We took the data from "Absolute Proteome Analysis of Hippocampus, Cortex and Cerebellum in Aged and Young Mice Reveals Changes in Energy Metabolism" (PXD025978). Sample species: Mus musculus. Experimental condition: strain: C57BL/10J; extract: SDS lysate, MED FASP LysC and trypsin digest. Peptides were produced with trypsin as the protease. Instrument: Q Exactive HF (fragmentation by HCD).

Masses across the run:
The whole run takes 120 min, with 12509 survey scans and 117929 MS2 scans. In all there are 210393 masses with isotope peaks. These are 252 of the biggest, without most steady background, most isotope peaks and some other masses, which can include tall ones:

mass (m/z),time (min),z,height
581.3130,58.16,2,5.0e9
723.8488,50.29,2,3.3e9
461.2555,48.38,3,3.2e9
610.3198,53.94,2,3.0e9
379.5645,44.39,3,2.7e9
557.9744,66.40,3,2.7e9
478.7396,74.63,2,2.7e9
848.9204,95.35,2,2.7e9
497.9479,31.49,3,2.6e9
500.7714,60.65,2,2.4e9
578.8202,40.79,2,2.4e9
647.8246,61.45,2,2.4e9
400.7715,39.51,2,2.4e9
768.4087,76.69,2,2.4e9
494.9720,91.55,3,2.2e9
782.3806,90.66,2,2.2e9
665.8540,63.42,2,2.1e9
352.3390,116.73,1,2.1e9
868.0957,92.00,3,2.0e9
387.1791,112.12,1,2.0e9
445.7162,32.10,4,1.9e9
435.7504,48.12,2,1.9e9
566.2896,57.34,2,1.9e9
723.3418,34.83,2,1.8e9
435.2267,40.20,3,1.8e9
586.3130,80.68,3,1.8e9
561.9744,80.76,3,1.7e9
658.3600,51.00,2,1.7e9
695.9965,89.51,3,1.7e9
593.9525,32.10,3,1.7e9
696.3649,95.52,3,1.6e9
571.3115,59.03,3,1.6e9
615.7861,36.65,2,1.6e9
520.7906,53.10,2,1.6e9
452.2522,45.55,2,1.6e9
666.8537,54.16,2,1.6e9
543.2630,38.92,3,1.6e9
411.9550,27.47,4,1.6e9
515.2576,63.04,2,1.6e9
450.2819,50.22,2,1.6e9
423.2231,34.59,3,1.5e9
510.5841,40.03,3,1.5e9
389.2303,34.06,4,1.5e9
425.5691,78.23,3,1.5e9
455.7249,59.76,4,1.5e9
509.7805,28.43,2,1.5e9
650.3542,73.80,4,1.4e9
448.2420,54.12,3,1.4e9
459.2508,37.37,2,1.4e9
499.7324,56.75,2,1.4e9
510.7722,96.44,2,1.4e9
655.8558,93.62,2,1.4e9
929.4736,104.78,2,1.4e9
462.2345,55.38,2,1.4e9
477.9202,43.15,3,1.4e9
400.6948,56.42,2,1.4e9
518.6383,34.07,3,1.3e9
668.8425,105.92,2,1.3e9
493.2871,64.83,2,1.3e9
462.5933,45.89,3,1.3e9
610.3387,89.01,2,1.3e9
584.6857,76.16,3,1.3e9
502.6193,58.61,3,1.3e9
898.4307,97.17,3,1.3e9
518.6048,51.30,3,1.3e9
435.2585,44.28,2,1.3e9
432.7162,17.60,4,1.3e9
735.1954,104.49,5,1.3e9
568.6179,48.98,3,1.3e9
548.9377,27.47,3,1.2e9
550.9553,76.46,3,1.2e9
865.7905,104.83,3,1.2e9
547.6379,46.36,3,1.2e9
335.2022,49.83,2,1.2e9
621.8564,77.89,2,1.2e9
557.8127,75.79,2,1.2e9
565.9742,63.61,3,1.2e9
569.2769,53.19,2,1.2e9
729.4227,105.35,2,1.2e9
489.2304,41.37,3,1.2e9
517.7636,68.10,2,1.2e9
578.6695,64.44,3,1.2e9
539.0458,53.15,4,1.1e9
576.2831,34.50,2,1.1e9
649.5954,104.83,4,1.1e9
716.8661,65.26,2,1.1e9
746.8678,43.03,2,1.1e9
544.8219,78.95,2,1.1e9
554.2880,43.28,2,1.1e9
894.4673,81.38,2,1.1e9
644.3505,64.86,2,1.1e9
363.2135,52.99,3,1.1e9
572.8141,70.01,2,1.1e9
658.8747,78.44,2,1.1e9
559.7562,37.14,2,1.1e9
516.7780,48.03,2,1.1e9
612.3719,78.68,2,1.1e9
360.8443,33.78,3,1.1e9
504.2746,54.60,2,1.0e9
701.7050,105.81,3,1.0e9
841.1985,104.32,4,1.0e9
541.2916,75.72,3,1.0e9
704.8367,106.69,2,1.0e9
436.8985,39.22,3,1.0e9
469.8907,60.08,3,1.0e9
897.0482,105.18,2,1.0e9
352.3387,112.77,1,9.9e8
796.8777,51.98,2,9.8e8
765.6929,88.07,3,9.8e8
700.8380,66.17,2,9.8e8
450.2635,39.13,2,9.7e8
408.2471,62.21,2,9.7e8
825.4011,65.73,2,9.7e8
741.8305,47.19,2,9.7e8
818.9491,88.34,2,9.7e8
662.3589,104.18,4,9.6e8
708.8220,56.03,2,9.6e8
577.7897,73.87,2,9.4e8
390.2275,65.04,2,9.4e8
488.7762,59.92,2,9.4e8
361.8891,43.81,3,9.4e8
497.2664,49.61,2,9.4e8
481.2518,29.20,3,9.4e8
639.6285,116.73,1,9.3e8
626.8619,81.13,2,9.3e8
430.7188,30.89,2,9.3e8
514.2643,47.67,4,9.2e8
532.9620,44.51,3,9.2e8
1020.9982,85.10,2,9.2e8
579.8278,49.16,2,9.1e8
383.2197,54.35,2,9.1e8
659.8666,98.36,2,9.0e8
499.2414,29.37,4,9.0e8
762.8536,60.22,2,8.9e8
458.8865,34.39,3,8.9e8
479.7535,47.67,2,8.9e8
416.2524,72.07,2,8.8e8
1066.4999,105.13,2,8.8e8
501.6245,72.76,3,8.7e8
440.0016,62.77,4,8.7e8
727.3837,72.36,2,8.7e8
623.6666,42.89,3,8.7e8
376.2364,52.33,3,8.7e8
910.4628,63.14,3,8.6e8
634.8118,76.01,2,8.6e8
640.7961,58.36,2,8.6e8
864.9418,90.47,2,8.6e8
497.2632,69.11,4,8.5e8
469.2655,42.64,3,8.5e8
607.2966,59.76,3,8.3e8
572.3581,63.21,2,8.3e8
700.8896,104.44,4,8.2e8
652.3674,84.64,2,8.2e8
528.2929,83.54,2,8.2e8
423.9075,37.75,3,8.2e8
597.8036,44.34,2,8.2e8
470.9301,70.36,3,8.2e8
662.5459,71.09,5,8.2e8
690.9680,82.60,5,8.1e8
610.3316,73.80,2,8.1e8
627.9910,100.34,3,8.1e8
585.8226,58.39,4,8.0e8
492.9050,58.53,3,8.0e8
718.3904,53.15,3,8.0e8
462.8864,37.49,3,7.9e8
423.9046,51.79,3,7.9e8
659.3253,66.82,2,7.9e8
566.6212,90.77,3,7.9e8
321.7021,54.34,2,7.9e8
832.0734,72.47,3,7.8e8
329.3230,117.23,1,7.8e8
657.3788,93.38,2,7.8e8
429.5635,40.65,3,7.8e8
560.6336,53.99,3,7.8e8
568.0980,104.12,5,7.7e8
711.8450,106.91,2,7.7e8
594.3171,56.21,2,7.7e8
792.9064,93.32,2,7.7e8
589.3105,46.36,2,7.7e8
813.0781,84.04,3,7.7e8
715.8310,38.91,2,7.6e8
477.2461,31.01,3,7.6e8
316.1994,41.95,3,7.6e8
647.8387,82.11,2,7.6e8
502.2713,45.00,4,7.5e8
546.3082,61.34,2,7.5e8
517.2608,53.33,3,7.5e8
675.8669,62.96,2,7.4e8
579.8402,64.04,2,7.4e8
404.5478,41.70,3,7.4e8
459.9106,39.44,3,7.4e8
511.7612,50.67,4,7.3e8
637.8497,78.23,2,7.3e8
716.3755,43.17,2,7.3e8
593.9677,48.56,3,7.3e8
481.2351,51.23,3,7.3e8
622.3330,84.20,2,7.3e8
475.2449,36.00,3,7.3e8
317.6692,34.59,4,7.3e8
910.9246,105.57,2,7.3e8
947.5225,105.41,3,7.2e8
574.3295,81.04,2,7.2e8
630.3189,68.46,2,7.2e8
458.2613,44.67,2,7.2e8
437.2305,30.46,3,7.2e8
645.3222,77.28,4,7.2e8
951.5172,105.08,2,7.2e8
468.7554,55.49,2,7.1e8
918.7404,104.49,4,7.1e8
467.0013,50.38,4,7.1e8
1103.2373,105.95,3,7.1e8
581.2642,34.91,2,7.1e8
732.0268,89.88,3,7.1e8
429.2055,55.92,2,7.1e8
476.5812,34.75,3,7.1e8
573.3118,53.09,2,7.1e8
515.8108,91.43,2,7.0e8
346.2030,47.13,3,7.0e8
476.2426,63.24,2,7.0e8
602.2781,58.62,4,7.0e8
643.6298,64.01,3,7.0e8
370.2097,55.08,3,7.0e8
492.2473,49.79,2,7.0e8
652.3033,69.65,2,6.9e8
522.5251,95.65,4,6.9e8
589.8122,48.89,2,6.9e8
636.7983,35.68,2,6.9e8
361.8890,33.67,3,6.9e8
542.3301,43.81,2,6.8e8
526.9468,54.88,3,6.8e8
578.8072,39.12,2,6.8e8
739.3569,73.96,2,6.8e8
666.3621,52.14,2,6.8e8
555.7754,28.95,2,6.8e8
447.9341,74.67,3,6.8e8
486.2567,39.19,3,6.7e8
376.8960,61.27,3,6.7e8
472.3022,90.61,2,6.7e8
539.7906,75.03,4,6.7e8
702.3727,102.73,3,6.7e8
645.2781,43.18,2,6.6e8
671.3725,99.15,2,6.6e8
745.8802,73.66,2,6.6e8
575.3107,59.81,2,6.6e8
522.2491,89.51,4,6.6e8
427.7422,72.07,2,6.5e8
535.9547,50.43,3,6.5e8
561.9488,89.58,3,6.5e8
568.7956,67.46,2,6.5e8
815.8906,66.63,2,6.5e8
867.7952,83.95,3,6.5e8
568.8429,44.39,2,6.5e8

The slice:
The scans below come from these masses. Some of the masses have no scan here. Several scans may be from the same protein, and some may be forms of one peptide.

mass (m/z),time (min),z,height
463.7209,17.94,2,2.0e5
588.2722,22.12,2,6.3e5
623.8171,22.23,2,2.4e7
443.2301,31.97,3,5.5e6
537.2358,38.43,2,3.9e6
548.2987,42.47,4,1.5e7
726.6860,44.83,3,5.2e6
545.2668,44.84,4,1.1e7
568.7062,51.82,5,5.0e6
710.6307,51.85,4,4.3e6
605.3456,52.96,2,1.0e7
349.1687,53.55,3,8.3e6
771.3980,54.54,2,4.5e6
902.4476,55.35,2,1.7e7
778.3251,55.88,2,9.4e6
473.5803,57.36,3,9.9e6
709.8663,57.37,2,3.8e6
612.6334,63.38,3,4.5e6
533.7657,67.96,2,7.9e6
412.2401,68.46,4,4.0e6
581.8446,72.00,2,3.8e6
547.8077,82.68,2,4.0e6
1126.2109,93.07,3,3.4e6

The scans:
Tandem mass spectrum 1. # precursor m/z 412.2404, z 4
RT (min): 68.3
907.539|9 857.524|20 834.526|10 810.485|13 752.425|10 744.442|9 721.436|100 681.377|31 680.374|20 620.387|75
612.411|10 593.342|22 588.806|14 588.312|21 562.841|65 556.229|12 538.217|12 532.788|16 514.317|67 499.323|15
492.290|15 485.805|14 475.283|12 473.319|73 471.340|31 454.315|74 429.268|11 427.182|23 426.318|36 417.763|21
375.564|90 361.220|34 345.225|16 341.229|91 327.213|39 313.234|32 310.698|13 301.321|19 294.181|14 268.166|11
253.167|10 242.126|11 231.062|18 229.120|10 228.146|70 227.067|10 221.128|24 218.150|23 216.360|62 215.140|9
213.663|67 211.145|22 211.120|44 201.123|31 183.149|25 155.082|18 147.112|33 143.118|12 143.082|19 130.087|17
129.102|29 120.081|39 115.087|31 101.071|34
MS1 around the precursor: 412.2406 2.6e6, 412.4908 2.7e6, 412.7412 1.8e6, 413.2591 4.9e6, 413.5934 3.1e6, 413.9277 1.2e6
Fragment assignments:
  147.112 y1 +K
  473.319 y4 +GLR
  620.387 y5 +F
  310.698 y5(2+)
  721.436 y6 +T
  361.220 y6(2+)
  834.526 y7 +I
  417.763 y7(2+)
  475.283 y8(2+) +D
  532.788 y9(2+) +D
  228.146 b2 +AR
  341.229 b3 +L
  454.315 b4 +L
  129.102 y1-H2O
  130.087 y1-NH3
  588.312 y10-NH3(2+)
  211.120 b2-NH3
  680.374 b6-NH3
  313.234 a3
  426.318 a4
  201.123 int(DI-CO)
  215.140 int(IT)
  229.120 int(DI)
  231.062 int(DD)
  327.213 int(GLR)
  101.071 imm. Q
  120.081 imm. F
Suggested sequence: ARLLQDDITFGLRK (secure)

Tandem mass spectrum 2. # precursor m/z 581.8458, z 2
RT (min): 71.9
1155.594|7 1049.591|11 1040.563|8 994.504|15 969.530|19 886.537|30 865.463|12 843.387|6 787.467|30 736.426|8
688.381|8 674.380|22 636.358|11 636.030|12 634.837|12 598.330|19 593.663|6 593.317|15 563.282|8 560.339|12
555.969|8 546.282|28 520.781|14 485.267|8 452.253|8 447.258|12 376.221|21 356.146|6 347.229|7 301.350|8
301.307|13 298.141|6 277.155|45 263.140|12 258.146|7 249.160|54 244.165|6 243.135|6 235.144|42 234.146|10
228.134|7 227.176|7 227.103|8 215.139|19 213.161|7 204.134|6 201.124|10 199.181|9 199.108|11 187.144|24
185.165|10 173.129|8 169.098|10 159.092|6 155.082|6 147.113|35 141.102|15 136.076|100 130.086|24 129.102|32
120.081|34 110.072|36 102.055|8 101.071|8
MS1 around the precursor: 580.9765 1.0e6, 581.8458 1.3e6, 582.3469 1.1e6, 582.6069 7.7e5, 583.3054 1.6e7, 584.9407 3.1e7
Fragment assignments:
  147.113 y1 +K
  447.258 y4 +ATQ
  560.339 y5 +I
  674.380 y6 +N
  886.537 y8 +VI
  1049.591 y9 +Y
  277.155 b2 +IY
  376.221 b3 +V
  787.467 b7
  129.102 y1-H2O
  130.086 y1-NH3
  258.146 y2-NH3
  249.160 a2
  101.071 imm. Q
  136.076 imm. Y
Suggested sequence: IYVINIATQK (secure)

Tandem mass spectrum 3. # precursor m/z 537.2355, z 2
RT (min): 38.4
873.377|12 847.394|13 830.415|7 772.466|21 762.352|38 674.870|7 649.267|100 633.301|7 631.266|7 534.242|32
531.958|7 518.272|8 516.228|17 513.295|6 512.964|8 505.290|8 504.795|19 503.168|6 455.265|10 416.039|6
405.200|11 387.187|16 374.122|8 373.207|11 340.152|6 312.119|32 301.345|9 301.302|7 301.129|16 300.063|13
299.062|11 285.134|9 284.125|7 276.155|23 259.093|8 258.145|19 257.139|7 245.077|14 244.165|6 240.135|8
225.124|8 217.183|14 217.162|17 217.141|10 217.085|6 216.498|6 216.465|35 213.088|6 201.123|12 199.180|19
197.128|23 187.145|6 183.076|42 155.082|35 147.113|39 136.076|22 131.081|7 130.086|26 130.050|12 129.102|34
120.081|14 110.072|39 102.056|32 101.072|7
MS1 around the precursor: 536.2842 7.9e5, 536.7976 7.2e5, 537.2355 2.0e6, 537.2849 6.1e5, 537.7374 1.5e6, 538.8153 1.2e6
Fragment assignments:
  147.113 y1 +K
  276.155 y2 +E
  405.200 y3 +E
  534.242 y4 +E
  649.267 y5 +D
  762.352 y6 +L
  183.076 b2 +(pyro)-QA
  312.119 b3 +E
  129.102 y1-H2O
  130.086 y1-NH3
  258.145 y2-H2O
  387.187 y3-H2O
  516.228 y4-H2O
  873.377 y7-H2O
  155.082 a2
  284.125 a3
  245.077 int(DE)
  259.093 int(EE)
  374.122 int(DEE)
  101.072 imm. Q
  102.056 imm. E
Suggested sequence: (pyro)-QAELDEEEK (secure)

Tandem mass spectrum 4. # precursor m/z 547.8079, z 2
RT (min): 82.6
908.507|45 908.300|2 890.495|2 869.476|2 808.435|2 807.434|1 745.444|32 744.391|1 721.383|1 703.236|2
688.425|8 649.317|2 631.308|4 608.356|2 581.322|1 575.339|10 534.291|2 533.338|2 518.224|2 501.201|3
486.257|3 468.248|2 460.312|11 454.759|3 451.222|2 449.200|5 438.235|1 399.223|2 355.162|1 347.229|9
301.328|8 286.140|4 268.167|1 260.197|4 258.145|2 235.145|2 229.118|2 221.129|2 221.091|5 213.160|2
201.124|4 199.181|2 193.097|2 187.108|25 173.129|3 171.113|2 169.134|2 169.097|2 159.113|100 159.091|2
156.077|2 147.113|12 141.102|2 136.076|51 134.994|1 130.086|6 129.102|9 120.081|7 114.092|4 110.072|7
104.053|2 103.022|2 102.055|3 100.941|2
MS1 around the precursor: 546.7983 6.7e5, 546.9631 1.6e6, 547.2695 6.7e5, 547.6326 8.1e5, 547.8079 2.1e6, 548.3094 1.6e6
Fragment assignments:
  147.113 y1 +K
  260.197 y2 +I
  347.229 y3 +S
  460.312 y4 +L
  575.339 y5 +D
  688.425 y6 +L
  745.444 y7 +G
  908.507 y8 +Y
  454.759 y8(2+)
  187.108 b2 +SV
  129.102 y1-H2O
  130.086 y1-NH3
  890.495 y8-H2O
  169.097 b2-H2O
  159.113 a2
  171.113 int(GL)
  173.129 int(LS-CO)
  193.097 int(YG-CO)
  201.124 int(LS)
  221.091 int(YG)
  229.118 int(LD)
  286.140 int(GLD)
  399.223 int(GLDL)
  449.200 int(YGLD)
  136.076 imm. Y
Suggested sequence: SVYGLDLSIK (secure)

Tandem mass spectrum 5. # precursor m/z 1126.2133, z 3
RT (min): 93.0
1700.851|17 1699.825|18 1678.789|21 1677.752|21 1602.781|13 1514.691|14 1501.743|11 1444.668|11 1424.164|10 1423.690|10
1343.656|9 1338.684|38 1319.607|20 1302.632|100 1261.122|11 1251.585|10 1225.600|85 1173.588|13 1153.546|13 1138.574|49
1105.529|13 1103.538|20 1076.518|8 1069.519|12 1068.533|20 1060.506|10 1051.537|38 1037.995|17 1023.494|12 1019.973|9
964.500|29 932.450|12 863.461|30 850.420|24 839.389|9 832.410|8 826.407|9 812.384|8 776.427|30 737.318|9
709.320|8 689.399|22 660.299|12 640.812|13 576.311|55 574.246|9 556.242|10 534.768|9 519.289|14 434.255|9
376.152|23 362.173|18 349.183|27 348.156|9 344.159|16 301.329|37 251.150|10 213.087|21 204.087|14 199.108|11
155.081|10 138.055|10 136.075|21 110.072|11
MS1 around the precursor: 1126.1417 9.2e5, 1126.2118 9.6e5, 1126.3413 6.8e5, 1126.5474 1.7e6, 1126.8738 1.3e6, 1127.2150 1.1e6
Fragment assignments:
  349.183 y3 +SSR
  519.289 y5 +GI
  576.311 y6 +G
  689.399 y7 +I
  776.427 y8 +S
  863.461 y9 +S
  964.500 y10 +T
  1051.537 y11 +S
  1138.574 y12 +S
  1225.600 y13 +S
  1338.684 y14 +L
  1501.743 y15 +Y
  1602.781 y16 +T
  1699.825 y17 +P
  850.420 y17(2+)
  1037.995 y20(2+) +PDY
  1060.506 b9
  1173.588 b10 +L
  1302.632 b11 +E
  1514.691 b13 +PD
  1677.752 b14 +Y
  839.389 b14(2+)
  1019.973 b17(2+) +PTY
  1076.518 b18(2+) +L
  199.108 int(PT)
  213.087 int(PD)
  344.159 int(YPT-H2O)
  362.173 int(YPT)
  376.152 int(PDY)
  737.318 int(PDYPTY)
  136.075 imm. Y
Suggested sequence: FSPIQESRDLEPDYPTYLSSSTSSIGGISSR (secure)

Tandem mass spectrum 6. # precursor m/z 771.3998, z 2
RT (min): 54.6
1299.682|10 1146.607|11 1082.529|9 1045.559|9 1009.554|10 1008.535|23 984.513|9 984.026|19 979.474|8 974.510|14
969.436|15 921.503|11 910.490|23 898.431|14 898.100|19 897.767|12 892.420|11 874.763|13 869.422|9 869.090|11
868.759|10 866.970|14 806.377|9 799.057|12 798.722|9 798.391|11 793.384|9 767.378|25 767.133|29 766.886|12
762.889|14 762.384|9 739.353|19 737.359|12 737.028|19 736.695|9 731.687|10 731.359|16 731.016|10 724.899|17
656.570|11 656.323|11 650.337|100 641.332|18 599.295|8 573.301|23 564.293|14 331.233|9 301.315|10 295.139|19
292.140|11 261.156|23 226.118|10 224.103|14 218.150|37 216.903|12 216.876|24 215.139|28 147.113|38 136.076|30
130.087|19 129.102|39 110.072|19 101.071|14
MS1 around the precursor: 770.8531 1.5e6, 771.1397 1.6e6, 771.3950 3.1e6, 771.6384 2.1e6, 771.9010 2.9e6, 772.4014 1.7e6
Fragment assignments:
  147.113 y1 +K
  218.150 y2 +A
  331.233 y3 +I
  921.503 y9
  1008.535 y10 +S
  573.301 y11(2+) +H
  650.337 y13(2+) +PG
  129.102 y1-H2O
  130.087 y1-NH3
  564.293 y11-H2O(2+)
  641.332 y13-H2O(2+)
  215.139 a2
  762.889 precursor-NH3(2+)
  292.140 int(PGH)
  110.072 imm. H
  136.076 imm. Y
Suggested sequence: EIPGHSGEIGAYIAK (secure)

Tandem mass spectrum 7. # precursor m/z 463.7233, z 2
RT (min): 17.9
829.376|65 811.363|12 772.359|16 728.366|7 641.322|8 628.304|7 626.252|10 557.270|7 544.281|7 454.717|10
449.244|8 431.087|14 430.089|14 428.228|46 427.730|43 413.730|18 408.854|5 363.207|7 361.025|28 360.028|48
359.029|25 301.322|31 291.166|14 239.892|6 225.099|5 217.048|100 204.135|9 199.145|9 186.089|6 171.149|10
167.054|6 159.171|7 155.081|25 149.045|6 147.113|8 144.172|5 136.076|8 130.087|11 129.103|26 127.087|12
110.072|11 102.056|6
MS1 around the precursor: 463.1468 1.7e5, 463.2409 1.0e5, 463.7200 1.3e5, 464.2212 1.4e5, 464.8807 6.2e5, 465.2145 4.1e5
Fragment assignments:
  147.113 y1 +K
  204.135 y2 +G
  291.166 y3 +S
  428.228 y4 +H
  557.270 y5 +E
  628.304 y6 +A
  772.359 y8 +GS
  829.376 y9 +G
  155.081 b2 +PG
  129.103 y1-H2O
  130.087 y1-NH3
  811.363 y9-H2O
  127.087 a2
  454.717 precursor-H2O(2+)
  102.056 imm. E
  110.072 imm. H
Suggested sequence: PGGSAEHSGK (probable)

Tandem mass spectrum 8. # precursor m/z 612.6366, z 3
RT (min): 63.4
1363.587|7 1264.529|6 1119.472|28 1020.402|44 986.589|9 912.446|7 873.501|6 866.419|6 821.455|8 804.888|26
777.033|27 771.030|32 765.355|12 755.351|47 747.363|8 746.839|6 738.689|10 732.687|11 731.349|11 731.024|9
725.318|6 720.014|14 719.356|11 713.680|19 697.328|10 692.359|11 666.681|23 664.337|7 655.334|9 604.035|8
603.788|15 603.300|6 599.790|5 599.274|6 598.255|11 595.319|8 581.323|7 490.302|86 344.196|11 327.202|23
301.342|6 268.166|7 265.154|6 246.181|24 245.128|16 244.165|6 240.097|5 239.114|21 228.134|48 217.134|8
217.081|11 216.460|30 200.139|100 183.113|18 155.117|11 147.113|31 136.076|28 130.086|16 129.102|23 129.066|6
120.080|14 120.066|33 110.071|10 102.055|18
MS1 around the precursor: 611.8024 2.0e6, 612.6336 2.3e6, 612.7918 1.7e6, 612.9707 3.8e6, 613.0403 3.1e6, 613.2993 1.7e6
Fragment assignments:
  147.113 y1 +K
  246.181 y2 +V
  490.302 y4 +PF
  692.359 y6 +SD
  912.446 y8 +GY
  755.351 y13(2+)
  804.888 y14(2+) +V
  228.134 b2 +NL
  327.202 b3 +V
  129.102 y1-H2O
  130.086 y1-NH3
  746.839 y13-NH3(2+)
  200.139 a2
  217.134 int(PF-CO)
  245.128 int(PF)
  344.196 int(PFV)
  598.255 int(PRDNN(deam))
  120.080 imm. F
  136.076 imm. Y
Suggested sequence: NLVPRDNN(deam)GYSDPFVK (favoured) / NLVPRDN(deam)NGYSDPFVK (outside chance)
These differ only in where the modification sits.

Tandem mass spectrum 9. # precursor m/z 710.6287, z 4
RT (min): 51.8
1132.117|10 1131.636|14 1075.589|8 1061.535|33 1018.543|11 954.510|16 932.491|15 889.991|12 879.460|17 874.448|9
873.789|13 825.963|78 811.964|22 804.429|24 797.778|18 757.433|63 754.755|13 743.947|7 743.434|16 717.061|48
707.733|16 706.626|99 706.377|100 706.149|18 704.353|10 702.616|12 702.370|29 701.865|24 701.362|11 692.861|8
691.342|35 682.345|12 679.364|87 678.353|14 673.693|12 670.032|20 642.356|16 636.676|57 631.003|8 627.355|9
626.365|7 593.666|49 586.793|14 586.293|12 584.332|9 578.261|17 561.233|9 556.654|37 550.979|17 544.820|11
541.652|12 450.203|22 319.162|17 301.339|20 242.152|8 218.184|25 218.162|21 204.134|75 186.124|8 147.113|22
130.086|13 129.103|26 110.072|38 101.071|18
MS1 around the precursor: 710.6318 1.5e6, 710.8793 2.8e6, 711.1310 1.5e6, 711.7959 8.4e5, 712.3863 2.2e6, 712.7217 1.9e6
Fragment assignments:
  147.113 y1 +K
  204.134 y2 +G
  319.162 y3 +N(deam)
  450.203 y4 +M
  578.261 y5 +Q
  691.342 y6 +L
  804.429 y7 +I
  932.491 y8 +Q
  1061.535 y9 +E
  544.820 b9(2+)
  757.433 b13(2+)
  825.963 b14(2+) +H
  550.979 b14(3+)
  889.991 b15(2+) +Q
  593.666 b15(3+)
  954.510 b16(2+) +E
  636.676 b16(3+)
  1018.543 b17(2+) +Q
  679.364 b17(3+)
  717.061 b18(3+) +I
  1131.636 b19(2+) +L
  754.755 b19(3+)
  879.460 b22(3+) +QMN(deam)
  129.103 y1-H2O
  130.086 y1-NH3
  186.124 y2-H2O
  561.233 y5-NH3
  586.293 y10-H2O(2+)
  706.377 precursor-NH3(4+)
  242.152 int(QI)
  101.071 imm. Q
  110.072 imm. H
  586.793 y10-H2O(2+) 13C
  706.626 precursor-NH3(4+) 13C
Suggested sequence: LPERLVHSRPLSQHQEQILQMN(deam)GK (secure)

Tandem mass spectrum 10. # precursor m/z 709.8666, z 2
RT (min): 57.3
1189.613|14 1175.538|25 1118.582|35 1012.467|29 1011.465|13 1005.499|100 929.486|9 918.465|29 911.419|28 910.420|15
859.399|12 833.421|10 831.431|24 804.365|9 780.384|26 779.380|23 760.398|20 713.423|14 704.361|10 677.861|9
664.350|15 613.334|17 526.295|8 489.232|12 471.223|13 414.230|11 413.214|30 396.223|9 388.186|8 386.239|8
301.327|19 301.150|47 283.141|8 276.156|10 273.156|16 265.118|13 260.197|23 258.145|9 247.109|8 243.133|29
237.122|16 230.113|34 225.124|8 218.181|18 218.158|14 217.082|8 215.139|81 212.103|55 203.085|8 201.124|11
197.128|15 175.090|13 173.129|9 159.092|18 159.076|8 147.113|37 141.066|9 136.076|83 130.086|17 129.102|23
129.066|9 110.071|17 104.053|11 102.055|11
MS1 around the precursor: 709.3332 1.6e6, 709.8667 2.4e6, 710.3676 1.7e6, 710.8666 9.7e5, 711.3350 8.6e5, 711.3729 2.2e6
Fragment assignments:
  147.113 y1 +K
  276.156 y2 +E
  413.214 y3 +H
  526.295 y4 +L
  613.334 y5 +S
  760.398 y6 +F
  831.431 y7 +A
  918.465 y8 +S
  1005.499 y9 +S
  1118.582 y10 +L
  1189.613 y11 +A
  159.076 b2 +GT
  230.113 b3 +A
  301.150 b4 +A
  414.230 b5 +L
  129.102 y1-H2O
  130.086 y1-NH3
  258.145 y2-H2O
  141.066 b2-H2O
  212.103 b3-H2O
  283.141 b4-H2O
  396.223 b5-H2O
  273.156 a4
  386.239 a5
  173.129 int(LS-CO)
  201.124 int(LS)
  102.055 imm. E
  110.071 imm. H
Suggested sequence: GTAALSSAFSLHEK (secure)
Further peaks fit a co-eluting peptide: EIYTMDSTTDIK/2 at m/z 708.83, with b2 243.133, y2 260.197, y6 664.350, y7 779.380, y8 910.420, y9 1011.465

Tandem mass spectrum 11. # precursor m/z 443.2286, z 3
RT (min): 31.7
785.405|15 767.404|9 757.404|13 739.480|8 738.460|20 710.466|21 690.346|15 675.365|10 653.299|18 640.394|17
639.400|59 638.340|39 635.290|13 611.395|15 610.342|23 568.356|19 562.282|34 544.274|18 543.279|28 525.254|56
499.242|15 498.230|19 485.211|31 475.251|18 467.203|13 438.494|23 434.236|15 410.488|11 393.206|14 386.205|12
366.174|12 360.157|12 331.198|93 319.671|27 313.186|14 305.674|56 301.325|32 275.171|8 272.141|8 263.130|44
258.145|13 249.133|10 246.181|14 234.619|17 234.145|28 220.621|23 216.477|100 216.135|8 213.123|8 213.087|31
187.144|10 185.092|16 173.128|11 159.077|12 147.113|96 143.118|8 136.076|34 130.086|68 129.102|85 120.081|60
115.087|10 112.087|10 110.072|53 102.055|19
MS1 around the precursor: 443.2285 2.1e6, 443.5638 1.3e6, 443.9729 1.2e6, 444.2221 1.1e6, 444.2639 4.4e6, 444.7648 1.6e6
Fragment assignments:
  147.113 y1 +K
  234.145 y2 +S
  331.198 y3 +P
  543.279 y5 +PD
  272.141 y5(2+)
  690.346 y6 +F
  234.619 b4(2+)
  525.254 b5 +G
  263.130 b5(2+)
  638.340 b6 +I
  319.671 b6(2+)
  785.405 b7 +F
  393.206 b7(2+)
  499.242 b9(2+) +PD
  129.102 y1-H2O
  130.086 y1-NH3
  216.135 y2-H2O
  313.186 y3-H2O
  610.342 a6
  185.092 int(PS)
  213.087 int(PD)
  360.157 int(FPD)
  110.072 imm. H
  112.087 imm. R-NH3
  120.081 imm. F
Suggested sequence: SRSHGIFPDPSK (secure)

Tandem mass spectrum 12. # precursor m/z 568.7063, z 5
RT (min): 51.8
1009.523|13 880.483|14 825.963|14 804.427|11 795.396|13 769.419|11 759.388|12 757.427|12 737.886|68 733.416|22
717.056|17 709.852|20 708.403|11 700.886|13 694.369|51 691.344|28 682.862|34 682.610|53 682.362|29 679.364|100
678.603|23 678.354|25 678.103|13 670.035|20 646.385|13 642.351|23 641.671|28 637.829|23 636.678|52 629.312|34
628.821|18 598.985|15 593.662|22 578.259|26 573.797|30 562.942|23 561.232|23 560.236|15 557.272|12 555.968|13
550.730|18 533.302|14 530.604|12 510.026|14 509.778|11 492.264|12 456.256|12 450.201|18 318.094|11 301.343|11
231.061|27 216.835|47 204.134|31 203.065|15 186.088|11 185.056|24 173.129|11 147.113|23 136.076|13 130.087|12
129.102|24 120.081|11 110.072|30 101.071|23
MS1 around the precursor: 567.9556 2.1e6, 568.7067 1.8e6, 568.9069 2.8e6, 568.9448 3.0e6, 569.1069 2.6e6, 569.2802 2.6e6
The same neutral mass as scan 9, in a different charge state and at about the same time. Recurring here: that scan's b17(3+), b18(3+), y1, y2, y4, y5, y6 and y7.
Fragment assignments:
  147.113 y1 +K
  204.134 y2 +G
  450.201 y4 +MN(deam)
  578.259 y5 +Q
  691.344 y6 +L
  804.427 y7 +I
  757.427 b13(2+)
  825.963 b14(2+) +H
  593.662 b15(3+) +Q
  636.678 b16(3+) +E
  679.364 b17(3+) +Q
  717.056 b18(3+) +I
  129.102 y1-H2O
  130.087 y1-NH3
  561.232 y5-NH3
  101.071 imm. Q
  110.072 imm. H
Suggested sequence: LPERLVHSRPLSQHQEQILQMN(deam)GK (probable)

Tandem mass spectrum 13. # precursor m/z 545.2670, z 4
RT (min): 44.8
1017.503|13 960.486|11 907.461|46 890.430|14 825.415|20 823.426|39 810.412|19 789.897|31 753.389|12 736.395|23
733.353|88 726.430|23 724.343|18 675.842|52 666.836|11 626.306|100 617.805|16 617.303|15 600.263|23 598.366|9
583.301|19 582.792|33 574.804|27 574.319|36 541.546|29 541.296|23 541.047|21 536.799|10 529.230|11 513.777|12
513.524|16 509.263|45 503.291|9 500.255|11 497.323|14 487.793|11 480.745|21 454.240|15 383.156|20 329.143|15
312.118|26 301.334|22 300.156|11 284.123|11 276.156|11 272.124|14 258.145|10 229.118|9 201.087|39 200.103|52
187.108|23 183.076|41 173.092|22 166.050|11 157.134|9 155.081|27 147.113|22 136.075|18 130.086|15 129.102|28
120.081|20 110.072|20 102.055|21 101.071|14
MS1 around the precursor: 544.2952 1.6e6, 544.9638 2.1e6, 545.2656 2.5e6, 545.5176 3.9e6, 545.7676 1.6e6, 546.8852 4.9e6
Fragment assignments:
  147.113 y1 +K
  736.395 y7
  823.426 y8 +S
  960.486 y9 +H
  480.745 y9(2+)
  1017.503 y10 +G
  509.263 y10(2+)
  582.792 y11(2+) +F
  626.306 y12(2+) +S
  675.842 y13(2+) +V
  733.353 y14(2+) +D
  789.897 y15(2+) +L
  825.415 y16(2+) +A
  617.303 y18(3+) +AE
  200.103 b2 +AQ
  329.143 b3 +E
  529.230 b5 +AE
  600.263 b6 +A
  129.102 y1-H2O
  130.086 y1-NH3
  500.255 y10-H2O(2+)
  666.836 y13-H2O(2+)
  724.343 y14-H2O(2+)
  183.076 b2-NH3
  312.118 b3-NH3
  383.156 b4-NH3
  173.092 int(EA-CO)
  187.108 int(VS)
  201.087 int(EA)
  229.118 int(LD)
  272.124 int(AEA)
  300.156 int(ALD)
  101.071 imm. Q
  102.055 imm. E
  110.072 imm. H
  120.081 imm. F
Suggested sequence: AQEAEALDVSFGHSSSSARTK (secure)

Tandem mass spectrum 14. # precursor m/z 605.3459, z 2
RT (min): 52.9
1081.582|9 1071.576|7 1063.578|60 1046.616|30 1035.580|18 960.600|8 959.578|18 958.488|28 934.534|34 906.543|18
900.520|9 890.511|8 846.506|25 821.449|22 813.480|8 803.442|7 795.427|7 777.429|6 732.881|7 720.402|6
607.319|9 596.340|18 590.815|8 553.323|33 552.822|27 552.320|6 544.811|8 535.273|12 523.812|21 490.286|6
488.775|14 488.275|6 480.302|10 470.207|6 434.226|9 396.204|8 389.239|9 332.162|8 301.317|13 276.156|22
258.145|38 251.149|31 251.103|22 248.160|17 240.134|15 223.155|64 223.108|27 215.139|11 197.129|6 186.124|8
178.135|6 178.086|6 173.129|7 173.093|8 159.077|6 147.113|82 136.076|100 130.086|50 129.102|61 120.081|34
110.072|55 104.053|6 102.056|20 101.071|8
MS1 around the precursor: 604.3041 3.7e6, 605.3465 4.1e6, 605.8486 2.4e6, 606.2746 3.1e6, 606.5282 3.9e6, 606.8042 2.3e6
Fragment assignments:
  147.113 y1 +K
  276.156 y2 +E
  389.239 y3 +L
  490.286 y4 +T
  846.506 y7 +SRL
  959.578 y8 +I
  480.302 y8(2+)
  1046.616 y9 +S
  523.812 y9(2+)
  251.103 b2 +YS
  607.319 b5 +ISR
  720.402 b6 +L
  821.449 b7 +T
  934.534 b8 +L
  1063.578 b9 +E
  129.102 y1-H2O
  130.086 y1-NH3
  258.145 y2-H2O
  803.442 b7-H2O
  223.108 a2
  906.543 a8
  1035.580 a9
  596.340 precursor-H2O(2+)
  197.129 int(LT-H2O)
  215.139 int(LT)
  102.056 imm. E
  136.076 imm. Y
Suggested sequence: YSISRLTLEK (secure)
Further peaks fit a co-eluting peptide: HIYFITGETK/2 at m/z 604.82, with y2 248.160, b2 251.149, y4 434.226, y5 535.273, y7 795.427, y8 958.488, y9 1071.576

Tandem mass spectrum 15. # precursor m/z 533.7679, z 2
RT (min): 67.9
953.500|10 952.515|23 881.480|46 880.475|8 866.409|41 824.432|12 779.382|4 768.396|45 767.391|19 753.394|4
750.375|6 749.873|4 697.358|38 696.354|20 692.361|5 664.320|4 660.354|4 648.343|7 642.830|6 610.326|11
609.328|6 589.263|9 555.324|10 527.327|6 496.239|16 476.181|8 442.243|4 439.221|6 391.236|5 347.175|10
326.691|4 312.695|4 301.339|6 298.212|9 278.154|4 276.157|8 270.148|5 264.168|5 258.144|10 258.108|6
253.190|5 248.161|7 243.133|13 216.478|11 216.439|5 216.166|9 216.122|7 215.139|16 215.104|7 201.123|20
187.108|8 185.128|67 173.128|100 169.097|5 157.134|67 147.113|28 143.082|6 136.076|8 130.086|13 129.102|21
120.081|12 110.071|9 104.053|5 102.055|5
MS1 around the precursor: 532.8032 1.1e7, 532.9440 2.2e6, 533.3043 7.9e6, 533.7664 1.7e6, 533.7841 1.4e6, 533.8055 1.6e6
Fragment assignments:
  147.113 y1 +K
  278.154 y2 +M
  391.236 y3 +L
  648.343 y5 +EQ
  779.382 y6 +M
  866.409 y7 +S
  201.123 b2 +SI
  129.102 y1-H2O
  130.086 y1-NH3
  270.148 b3-H2O
  173.128 a2
  476.181 int(SMEQ)
  102.055 imm. E
  104.053 imm. M
Suggested sequence: SISMEQLMK (secure)
Further peaks fit a co-eluting peptide: LALASLGYEK/2 at m/z 532.80, with b2 185.128, y2 276.157, b3 298.212, y3 439.221, y4 496.239, y5 609.328, y6 696.354, y7 767.391, y8 880.475

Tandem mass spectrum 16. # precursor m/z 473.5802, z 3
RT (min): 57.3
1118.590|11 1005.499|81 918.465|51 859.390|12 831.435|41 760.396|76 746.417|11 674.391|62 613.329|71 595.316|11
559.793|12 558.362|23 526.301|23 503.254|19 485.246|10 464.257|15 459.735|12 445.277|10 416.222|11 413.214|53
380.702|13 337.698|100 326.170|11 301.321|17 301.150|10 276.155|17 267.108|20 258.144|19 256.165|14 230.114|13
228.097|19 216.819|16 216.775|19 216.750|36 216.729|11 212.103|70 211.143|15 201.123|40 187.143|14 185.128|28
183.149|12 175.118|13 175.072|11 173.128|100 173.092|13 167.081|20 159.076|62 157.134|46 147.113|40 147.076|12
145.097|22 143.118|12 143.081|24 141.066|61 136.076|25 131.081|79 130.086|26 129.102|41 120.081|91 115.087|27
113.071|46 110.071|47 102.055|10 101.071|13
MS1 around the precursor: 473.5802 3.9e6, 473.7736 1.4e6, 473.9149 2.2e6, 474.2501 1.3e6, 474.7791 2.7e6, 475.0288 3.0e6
The same neutral mass as scan 10, at another charge and at about the same time. The peaks in common include scan 10's y3, y4, y5, y6, y7, y8, y9 and y10.
Fragment assignments:
  147.113 y1 +K
  276.155 y2 +E
  413.214 y3 +H
  526.301 y4 +L
  613.329 y5 +S
  760.396 y6 +F
  380.702 y6(2+)
  831.435 y7 +A
  416.222 y7(2+)
  918.465 y8 +S
  459.735 y8(2+)
  1005.499 y9 +S
  503.254 y9(2+)
  1118.590 y10 +L
  559.793 y10(2+)
  595.316 y11(2+) +A
  159.076 b2 +GT
  230.114 b3 +A
  301.150 b4 +A
  129.102 y1-H2O
  130.086 y1-NH3
  258.144 y2-H2O
  141.066 b2-H2O
  212.103 b3-H2O
  131.081 a2
  115.087 int(AA-CO)
  143.081 int(AA)
  145.097 int(TA-CO)
  147.076 int(SS-CO)
  157.134 int(AL-CO)
  173.092 int(TA)
  173.128 int(LS-CO)
  175.072 int(SS)
  185.128 int(AL)
  201.123 int(LS)
  256.165 int(AAL)
  267.108 int(HE)
  102.055 imm. E
  110.071 imm. H
  120.081 imm. F
Suggested sequence: GTAALSSAFSLHEK (secure)

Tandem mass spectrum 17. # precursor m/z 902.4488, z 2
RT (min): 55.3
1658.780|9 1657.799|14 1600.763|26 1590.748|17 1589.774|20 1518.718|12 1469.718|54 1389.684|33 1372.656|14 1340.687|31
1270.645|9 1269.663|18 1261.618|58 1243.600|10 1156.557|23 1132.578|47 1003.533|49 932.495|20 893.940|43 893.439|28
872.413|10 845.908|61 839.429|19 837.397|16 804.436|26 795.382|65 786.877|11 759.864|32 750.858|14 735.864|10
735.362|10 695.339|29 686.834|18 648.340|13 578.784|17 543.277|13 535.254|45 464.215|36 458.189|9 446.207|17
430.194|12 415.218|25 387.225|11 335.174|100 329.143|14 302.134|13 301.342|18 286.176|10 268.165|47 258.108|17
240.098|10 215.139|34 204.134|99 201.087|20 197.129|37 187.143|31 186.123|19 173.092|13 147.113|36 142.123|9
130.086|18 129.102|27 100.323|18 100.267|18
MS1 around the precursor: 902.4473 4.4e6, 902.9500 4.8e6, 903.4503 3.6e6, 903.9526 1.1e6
Fragment assignments: nothing assigned
Suggested sequence: none found

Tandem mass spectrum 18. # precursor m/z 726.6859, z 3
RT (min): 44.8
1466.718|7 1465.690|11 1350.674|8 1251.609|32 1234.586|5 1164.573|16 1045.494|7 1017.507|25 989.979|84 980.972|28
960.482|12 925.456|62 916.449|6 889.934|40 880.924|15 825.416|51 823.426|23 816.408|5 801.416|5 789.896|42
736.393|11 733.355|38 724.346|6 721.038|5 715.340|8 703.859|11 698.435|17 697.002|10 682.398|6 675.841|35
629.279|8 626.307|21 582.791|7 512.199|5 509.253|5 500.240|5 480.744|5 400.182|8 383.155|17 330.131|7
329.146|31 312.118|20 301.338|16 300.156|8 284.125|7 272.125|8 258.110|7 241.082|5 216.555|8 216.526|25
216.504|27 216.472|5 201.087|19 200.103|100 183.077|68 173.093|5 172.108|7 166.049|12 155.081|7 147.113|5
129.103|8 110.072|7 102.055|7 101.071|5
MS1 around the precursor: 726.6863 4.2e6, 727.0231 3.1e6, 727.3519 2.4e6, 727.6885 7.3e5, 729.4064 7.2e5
The same neutral mass as scan 13, at another charge and at about the same time. Recurring here: that scan's y10, y10(2+), y11(2+), y12(2+), y13(2+), y14(2+), y15(2+) and y16(2+).
Fragment assignments:
  147.113 y1 +K
  736.393 y7
  823.426 y8 +S
  960.482 y9 +H
  480.744 y9(2+)
  1017.507 y10 +G
  509.253 y10(2+)
  1164.573 y11 +F
  582.791 y11(2+)
  1251.609 y12 +S
  626.307 y12(2+)
  1350.674 y13 +V
  675.841 y13(2+)
  1465.690 y14 +D
  733.355 y14(2+)
  789.896 y15(2+) +L
  825.416 y16(2+) +A
  889.934 y17(2+) +E
  925.456 y18(2+) +A
  989.979 y19(2+) +E
  200.103 b2 +AQ
  329.146 b3 +E
  400.182 b4 +A
  129.103 y1-H2O
  1234.586 y12-NH3
  724.346 y14-H2O(2+)
  816.408 y16-H2O(2+)
  880.924 y17-H2O(2+)
  916.449 y18-H2O(2+)
  980.972 y19-H2O(2+)
  1045.494 y20-NH3(2+)
  183.077 b2-NH3
  312.118 b3-NH3
  383.155 b4-NH3
  512.199 b5-NH3
  172.108 a2
  173.093 int(EA-CO)
  201.087 int(EA)
  258.110 int(QE)
  272.125 int(AEA)
  300.156 int(ALD)
  330.131 int(EAE)
  101.071 imm. Q
  102.055 imm. E
  110.072 imm. H
Suggested sequence: AQEAEALDVSFGHSSSSARTK (secure)

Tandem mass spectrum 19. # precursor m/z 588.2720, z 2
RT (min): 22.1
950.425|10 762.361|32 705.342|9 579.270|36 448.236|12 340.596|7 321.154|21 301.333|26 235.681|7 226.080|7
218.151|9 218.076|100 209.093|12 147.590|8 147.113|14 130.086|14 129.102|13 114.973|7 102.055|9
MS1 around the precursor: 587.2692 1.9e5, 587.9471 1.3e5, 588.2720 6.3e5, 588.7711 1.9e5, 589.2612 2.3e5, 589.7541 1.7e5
Fragment assignments:
  147.113 y1 +K
  218.151 y2 +A
  448.236 y4 +TE
  705.342 y7 +AAD
  762.361 y8 +G
  950.425 y10 +GM
  129.102 y1-H2O
  130.086 y1-NH3
  209.093 b2-NH3
  579.270 precursor-H2O(2+)
  102.055 imm. E
Suggested sequence: QPGMGAADTEAK (secure)

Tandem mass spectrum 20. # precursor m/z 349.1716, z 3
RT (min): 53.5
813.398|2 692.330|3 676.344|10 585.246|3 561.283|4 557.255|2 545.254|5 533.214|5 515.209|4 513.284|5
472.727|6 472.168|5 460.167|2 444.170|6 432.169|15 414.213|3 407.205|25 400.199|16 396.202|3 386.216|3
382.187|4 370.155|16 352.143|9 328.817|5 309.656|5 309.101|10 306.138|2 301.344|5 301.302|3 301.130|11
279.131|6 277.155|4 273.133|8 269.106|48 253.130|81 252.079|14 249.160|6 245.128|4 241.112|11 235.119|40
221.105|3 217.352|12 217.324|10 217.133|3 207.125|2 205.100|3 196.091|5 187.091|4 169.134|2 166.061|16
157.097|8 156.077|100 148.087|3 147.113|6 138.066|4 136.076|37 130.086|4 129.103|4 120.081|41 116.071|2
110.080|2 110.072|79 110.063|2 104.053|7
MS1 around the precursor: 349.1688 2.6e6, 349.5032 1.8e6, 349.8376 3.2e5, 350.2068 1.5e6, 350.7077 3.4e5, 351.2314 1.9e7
Fragment assignments:
  156.077 y1 +H
  253.130 y2 +P
  400.199 y3 +F
  513.284 y4 +I
  676.344 y5 +Y
  813.398 y6 +H
  407.205 y6(2+)
  472.727 y7(2+) +M
  370.155 b3 +TMH
  533.214 b4 +Y
  138.066 y1-H2O
  235.119 y2-H2O
  382.187 y3-H2O
  352.143 b3-H2O
  515.209 b4-H2O
  205.100 a2
  217.133 int(FP-CO)
  241.112 int(MH-CO)
  245.128 int(FP)
  249.160 int(YI-CO)
  269.106 int(MH)
  273.133 int(HY-CO)
  277.155 int(YI)
  301.130 int(HY)
  414.213 int(HYI)
  432.169 int(MHY)
  545.254 int(MHYI)
  561.283 int(HYIF)
  104.053 imm. M
  110.072 imm. H
  120.081 imm. F
  136.076 imm. Y
Suggested sequence: TMHYIFPH (probable)

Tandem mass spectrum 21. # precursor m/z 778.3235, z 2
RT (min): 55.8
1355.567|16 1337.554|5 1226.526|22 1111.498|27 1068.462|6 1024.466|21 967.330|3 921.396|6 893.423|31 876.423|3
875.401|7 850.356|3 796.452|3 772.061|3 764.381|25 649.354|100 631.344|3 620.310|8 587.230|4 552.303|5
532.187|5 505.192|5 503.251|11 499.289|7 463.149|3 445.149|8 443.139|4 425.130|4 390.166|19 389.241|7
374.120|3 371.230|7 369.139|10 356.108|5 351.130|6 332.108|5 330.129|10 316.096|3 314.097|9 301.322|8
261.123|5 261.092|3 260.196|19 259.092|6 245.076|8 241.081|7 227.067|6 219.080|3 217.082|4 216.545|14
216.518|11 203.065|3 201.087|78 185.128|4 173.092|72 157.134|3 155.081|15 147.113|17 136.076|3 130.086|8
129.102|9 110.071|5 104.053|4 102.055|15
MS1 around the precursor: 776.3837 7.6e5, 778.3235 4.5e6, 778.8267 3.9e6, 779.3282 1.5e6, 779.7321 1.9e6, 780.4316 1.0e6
Fragment assignments:
  147.113 y1 +K
  260.196 y2 +L
  389.241 y3 +E
  552.303 y4 +Y
  649.354 y5 +P
  764.381 y6 +D
  893.423 y7 +E
  1024.466 y8 +M
  1111.498 y9 +S
  1226.526 y10 +D
  1355.567 y11 +E
  201.087 b2 +AE
  330.129 b3 +E
  532.187 b5 +DS
  129.102 y1-H2O
  130.086 y1-NH3
  371.230 y3-H2O
  631.344 y5-H2O
  1337.554 y11-H2O
  173.092 a2
  203.065 int(DS)
  217.082 int(ED-CO)
  219.080 int(SM)
  227.067 int(ED-H2O)
  241.081 int(EE-H2O)
  245.076 int(ED)
  259.092 int(EE)
  261.092 int(ME)
  261.123 int(PY)
  314.097 int(EDS-H2O)
  332.108 int(EDS)
  356.108 int(EED-H2O)
  374.120 int(EED)
  390.166 int(PYE)
  463.149 int(EDSM)
  503.251 int(PYEL)
  505.192 int(EDPY)
  102.055 imm. E
  104.053 imm. M
  136.076 imm. Y
Suggested sequence: AEEDSMEDPYELK (secure)

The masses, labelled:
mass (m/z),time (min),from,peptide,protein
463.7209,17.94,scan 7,PGGSAEHSGK,Pclo
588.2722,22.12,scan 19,QPGMGAADTEAK,Pclo
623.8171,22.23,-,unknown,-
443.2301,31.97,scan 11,SRSHGIFPDPSK,Pclo
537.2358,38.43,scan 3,(pyro)-QAELDEEEK,Pclo (or a close relative)
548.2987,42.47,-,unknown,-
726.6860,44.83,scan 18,AQEAEALDVSFGHSSSSARTK,Pclo
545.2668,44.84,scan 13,AQEAEALDVSFGHSSSSARTK,Pclo
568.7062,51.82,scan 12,LPERLVHSRPLSQHQEQILQMN(deam)GK,Pclo
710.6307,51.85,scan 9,LPERLVHSRPLSQHQEQILQMN(deam)GK,Pclo
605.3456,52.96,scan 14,YSISRLTLEK,Pclo
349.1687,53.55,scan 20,TMHYIFPH,Pclo
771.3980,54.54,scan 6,EIPGHSGEIGAYIAK,Pclo
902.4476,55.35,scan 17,unknown,-
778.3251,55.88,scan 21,AEEDSMEDPYELK,Pclo
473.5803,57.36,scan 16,GTAALSSAFSLHEK,Pclo
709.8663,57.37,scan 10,GTAALSSAFSLHEK,Pclo
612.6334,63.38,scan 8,NLVPRDNN(deam)GYSDPFVK (site uncertain),Pclo
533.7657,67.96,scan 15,SISMEQLMK,Pclo
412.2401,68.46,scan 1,ARLLQDDITFGLRK,Pclo
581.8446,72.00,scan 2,IYVINIATQK,Pclo
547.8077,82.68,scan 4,SVYGLDLSIK,Pclo
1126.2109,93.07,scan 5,FSPIQESRDLEPDYPTYLSSSTSSIGGISSR,Pclo

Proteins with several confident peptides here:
- Scans 1, 2, 3, 4, 5, 6, 7, 8, 9, 10, 11, 12, 13, 14, 15, 16, 18, 19, 20 and 21: 17 peptides of Protein piccolo (Pclo, Q9QYX7). These scans cover residues 3712-3720, 3986-3999, 4038-4050, 4092-4101, 4131-4175, 4225-4234, 4246-4266, 4391-4422, 4450-4464, 4467-4476, 4646-4661, 4704-4712, 4782-4793, 4919-4930 and 4979-4988 of its 5068 residues. 1 of the peptides could also come from a close relative.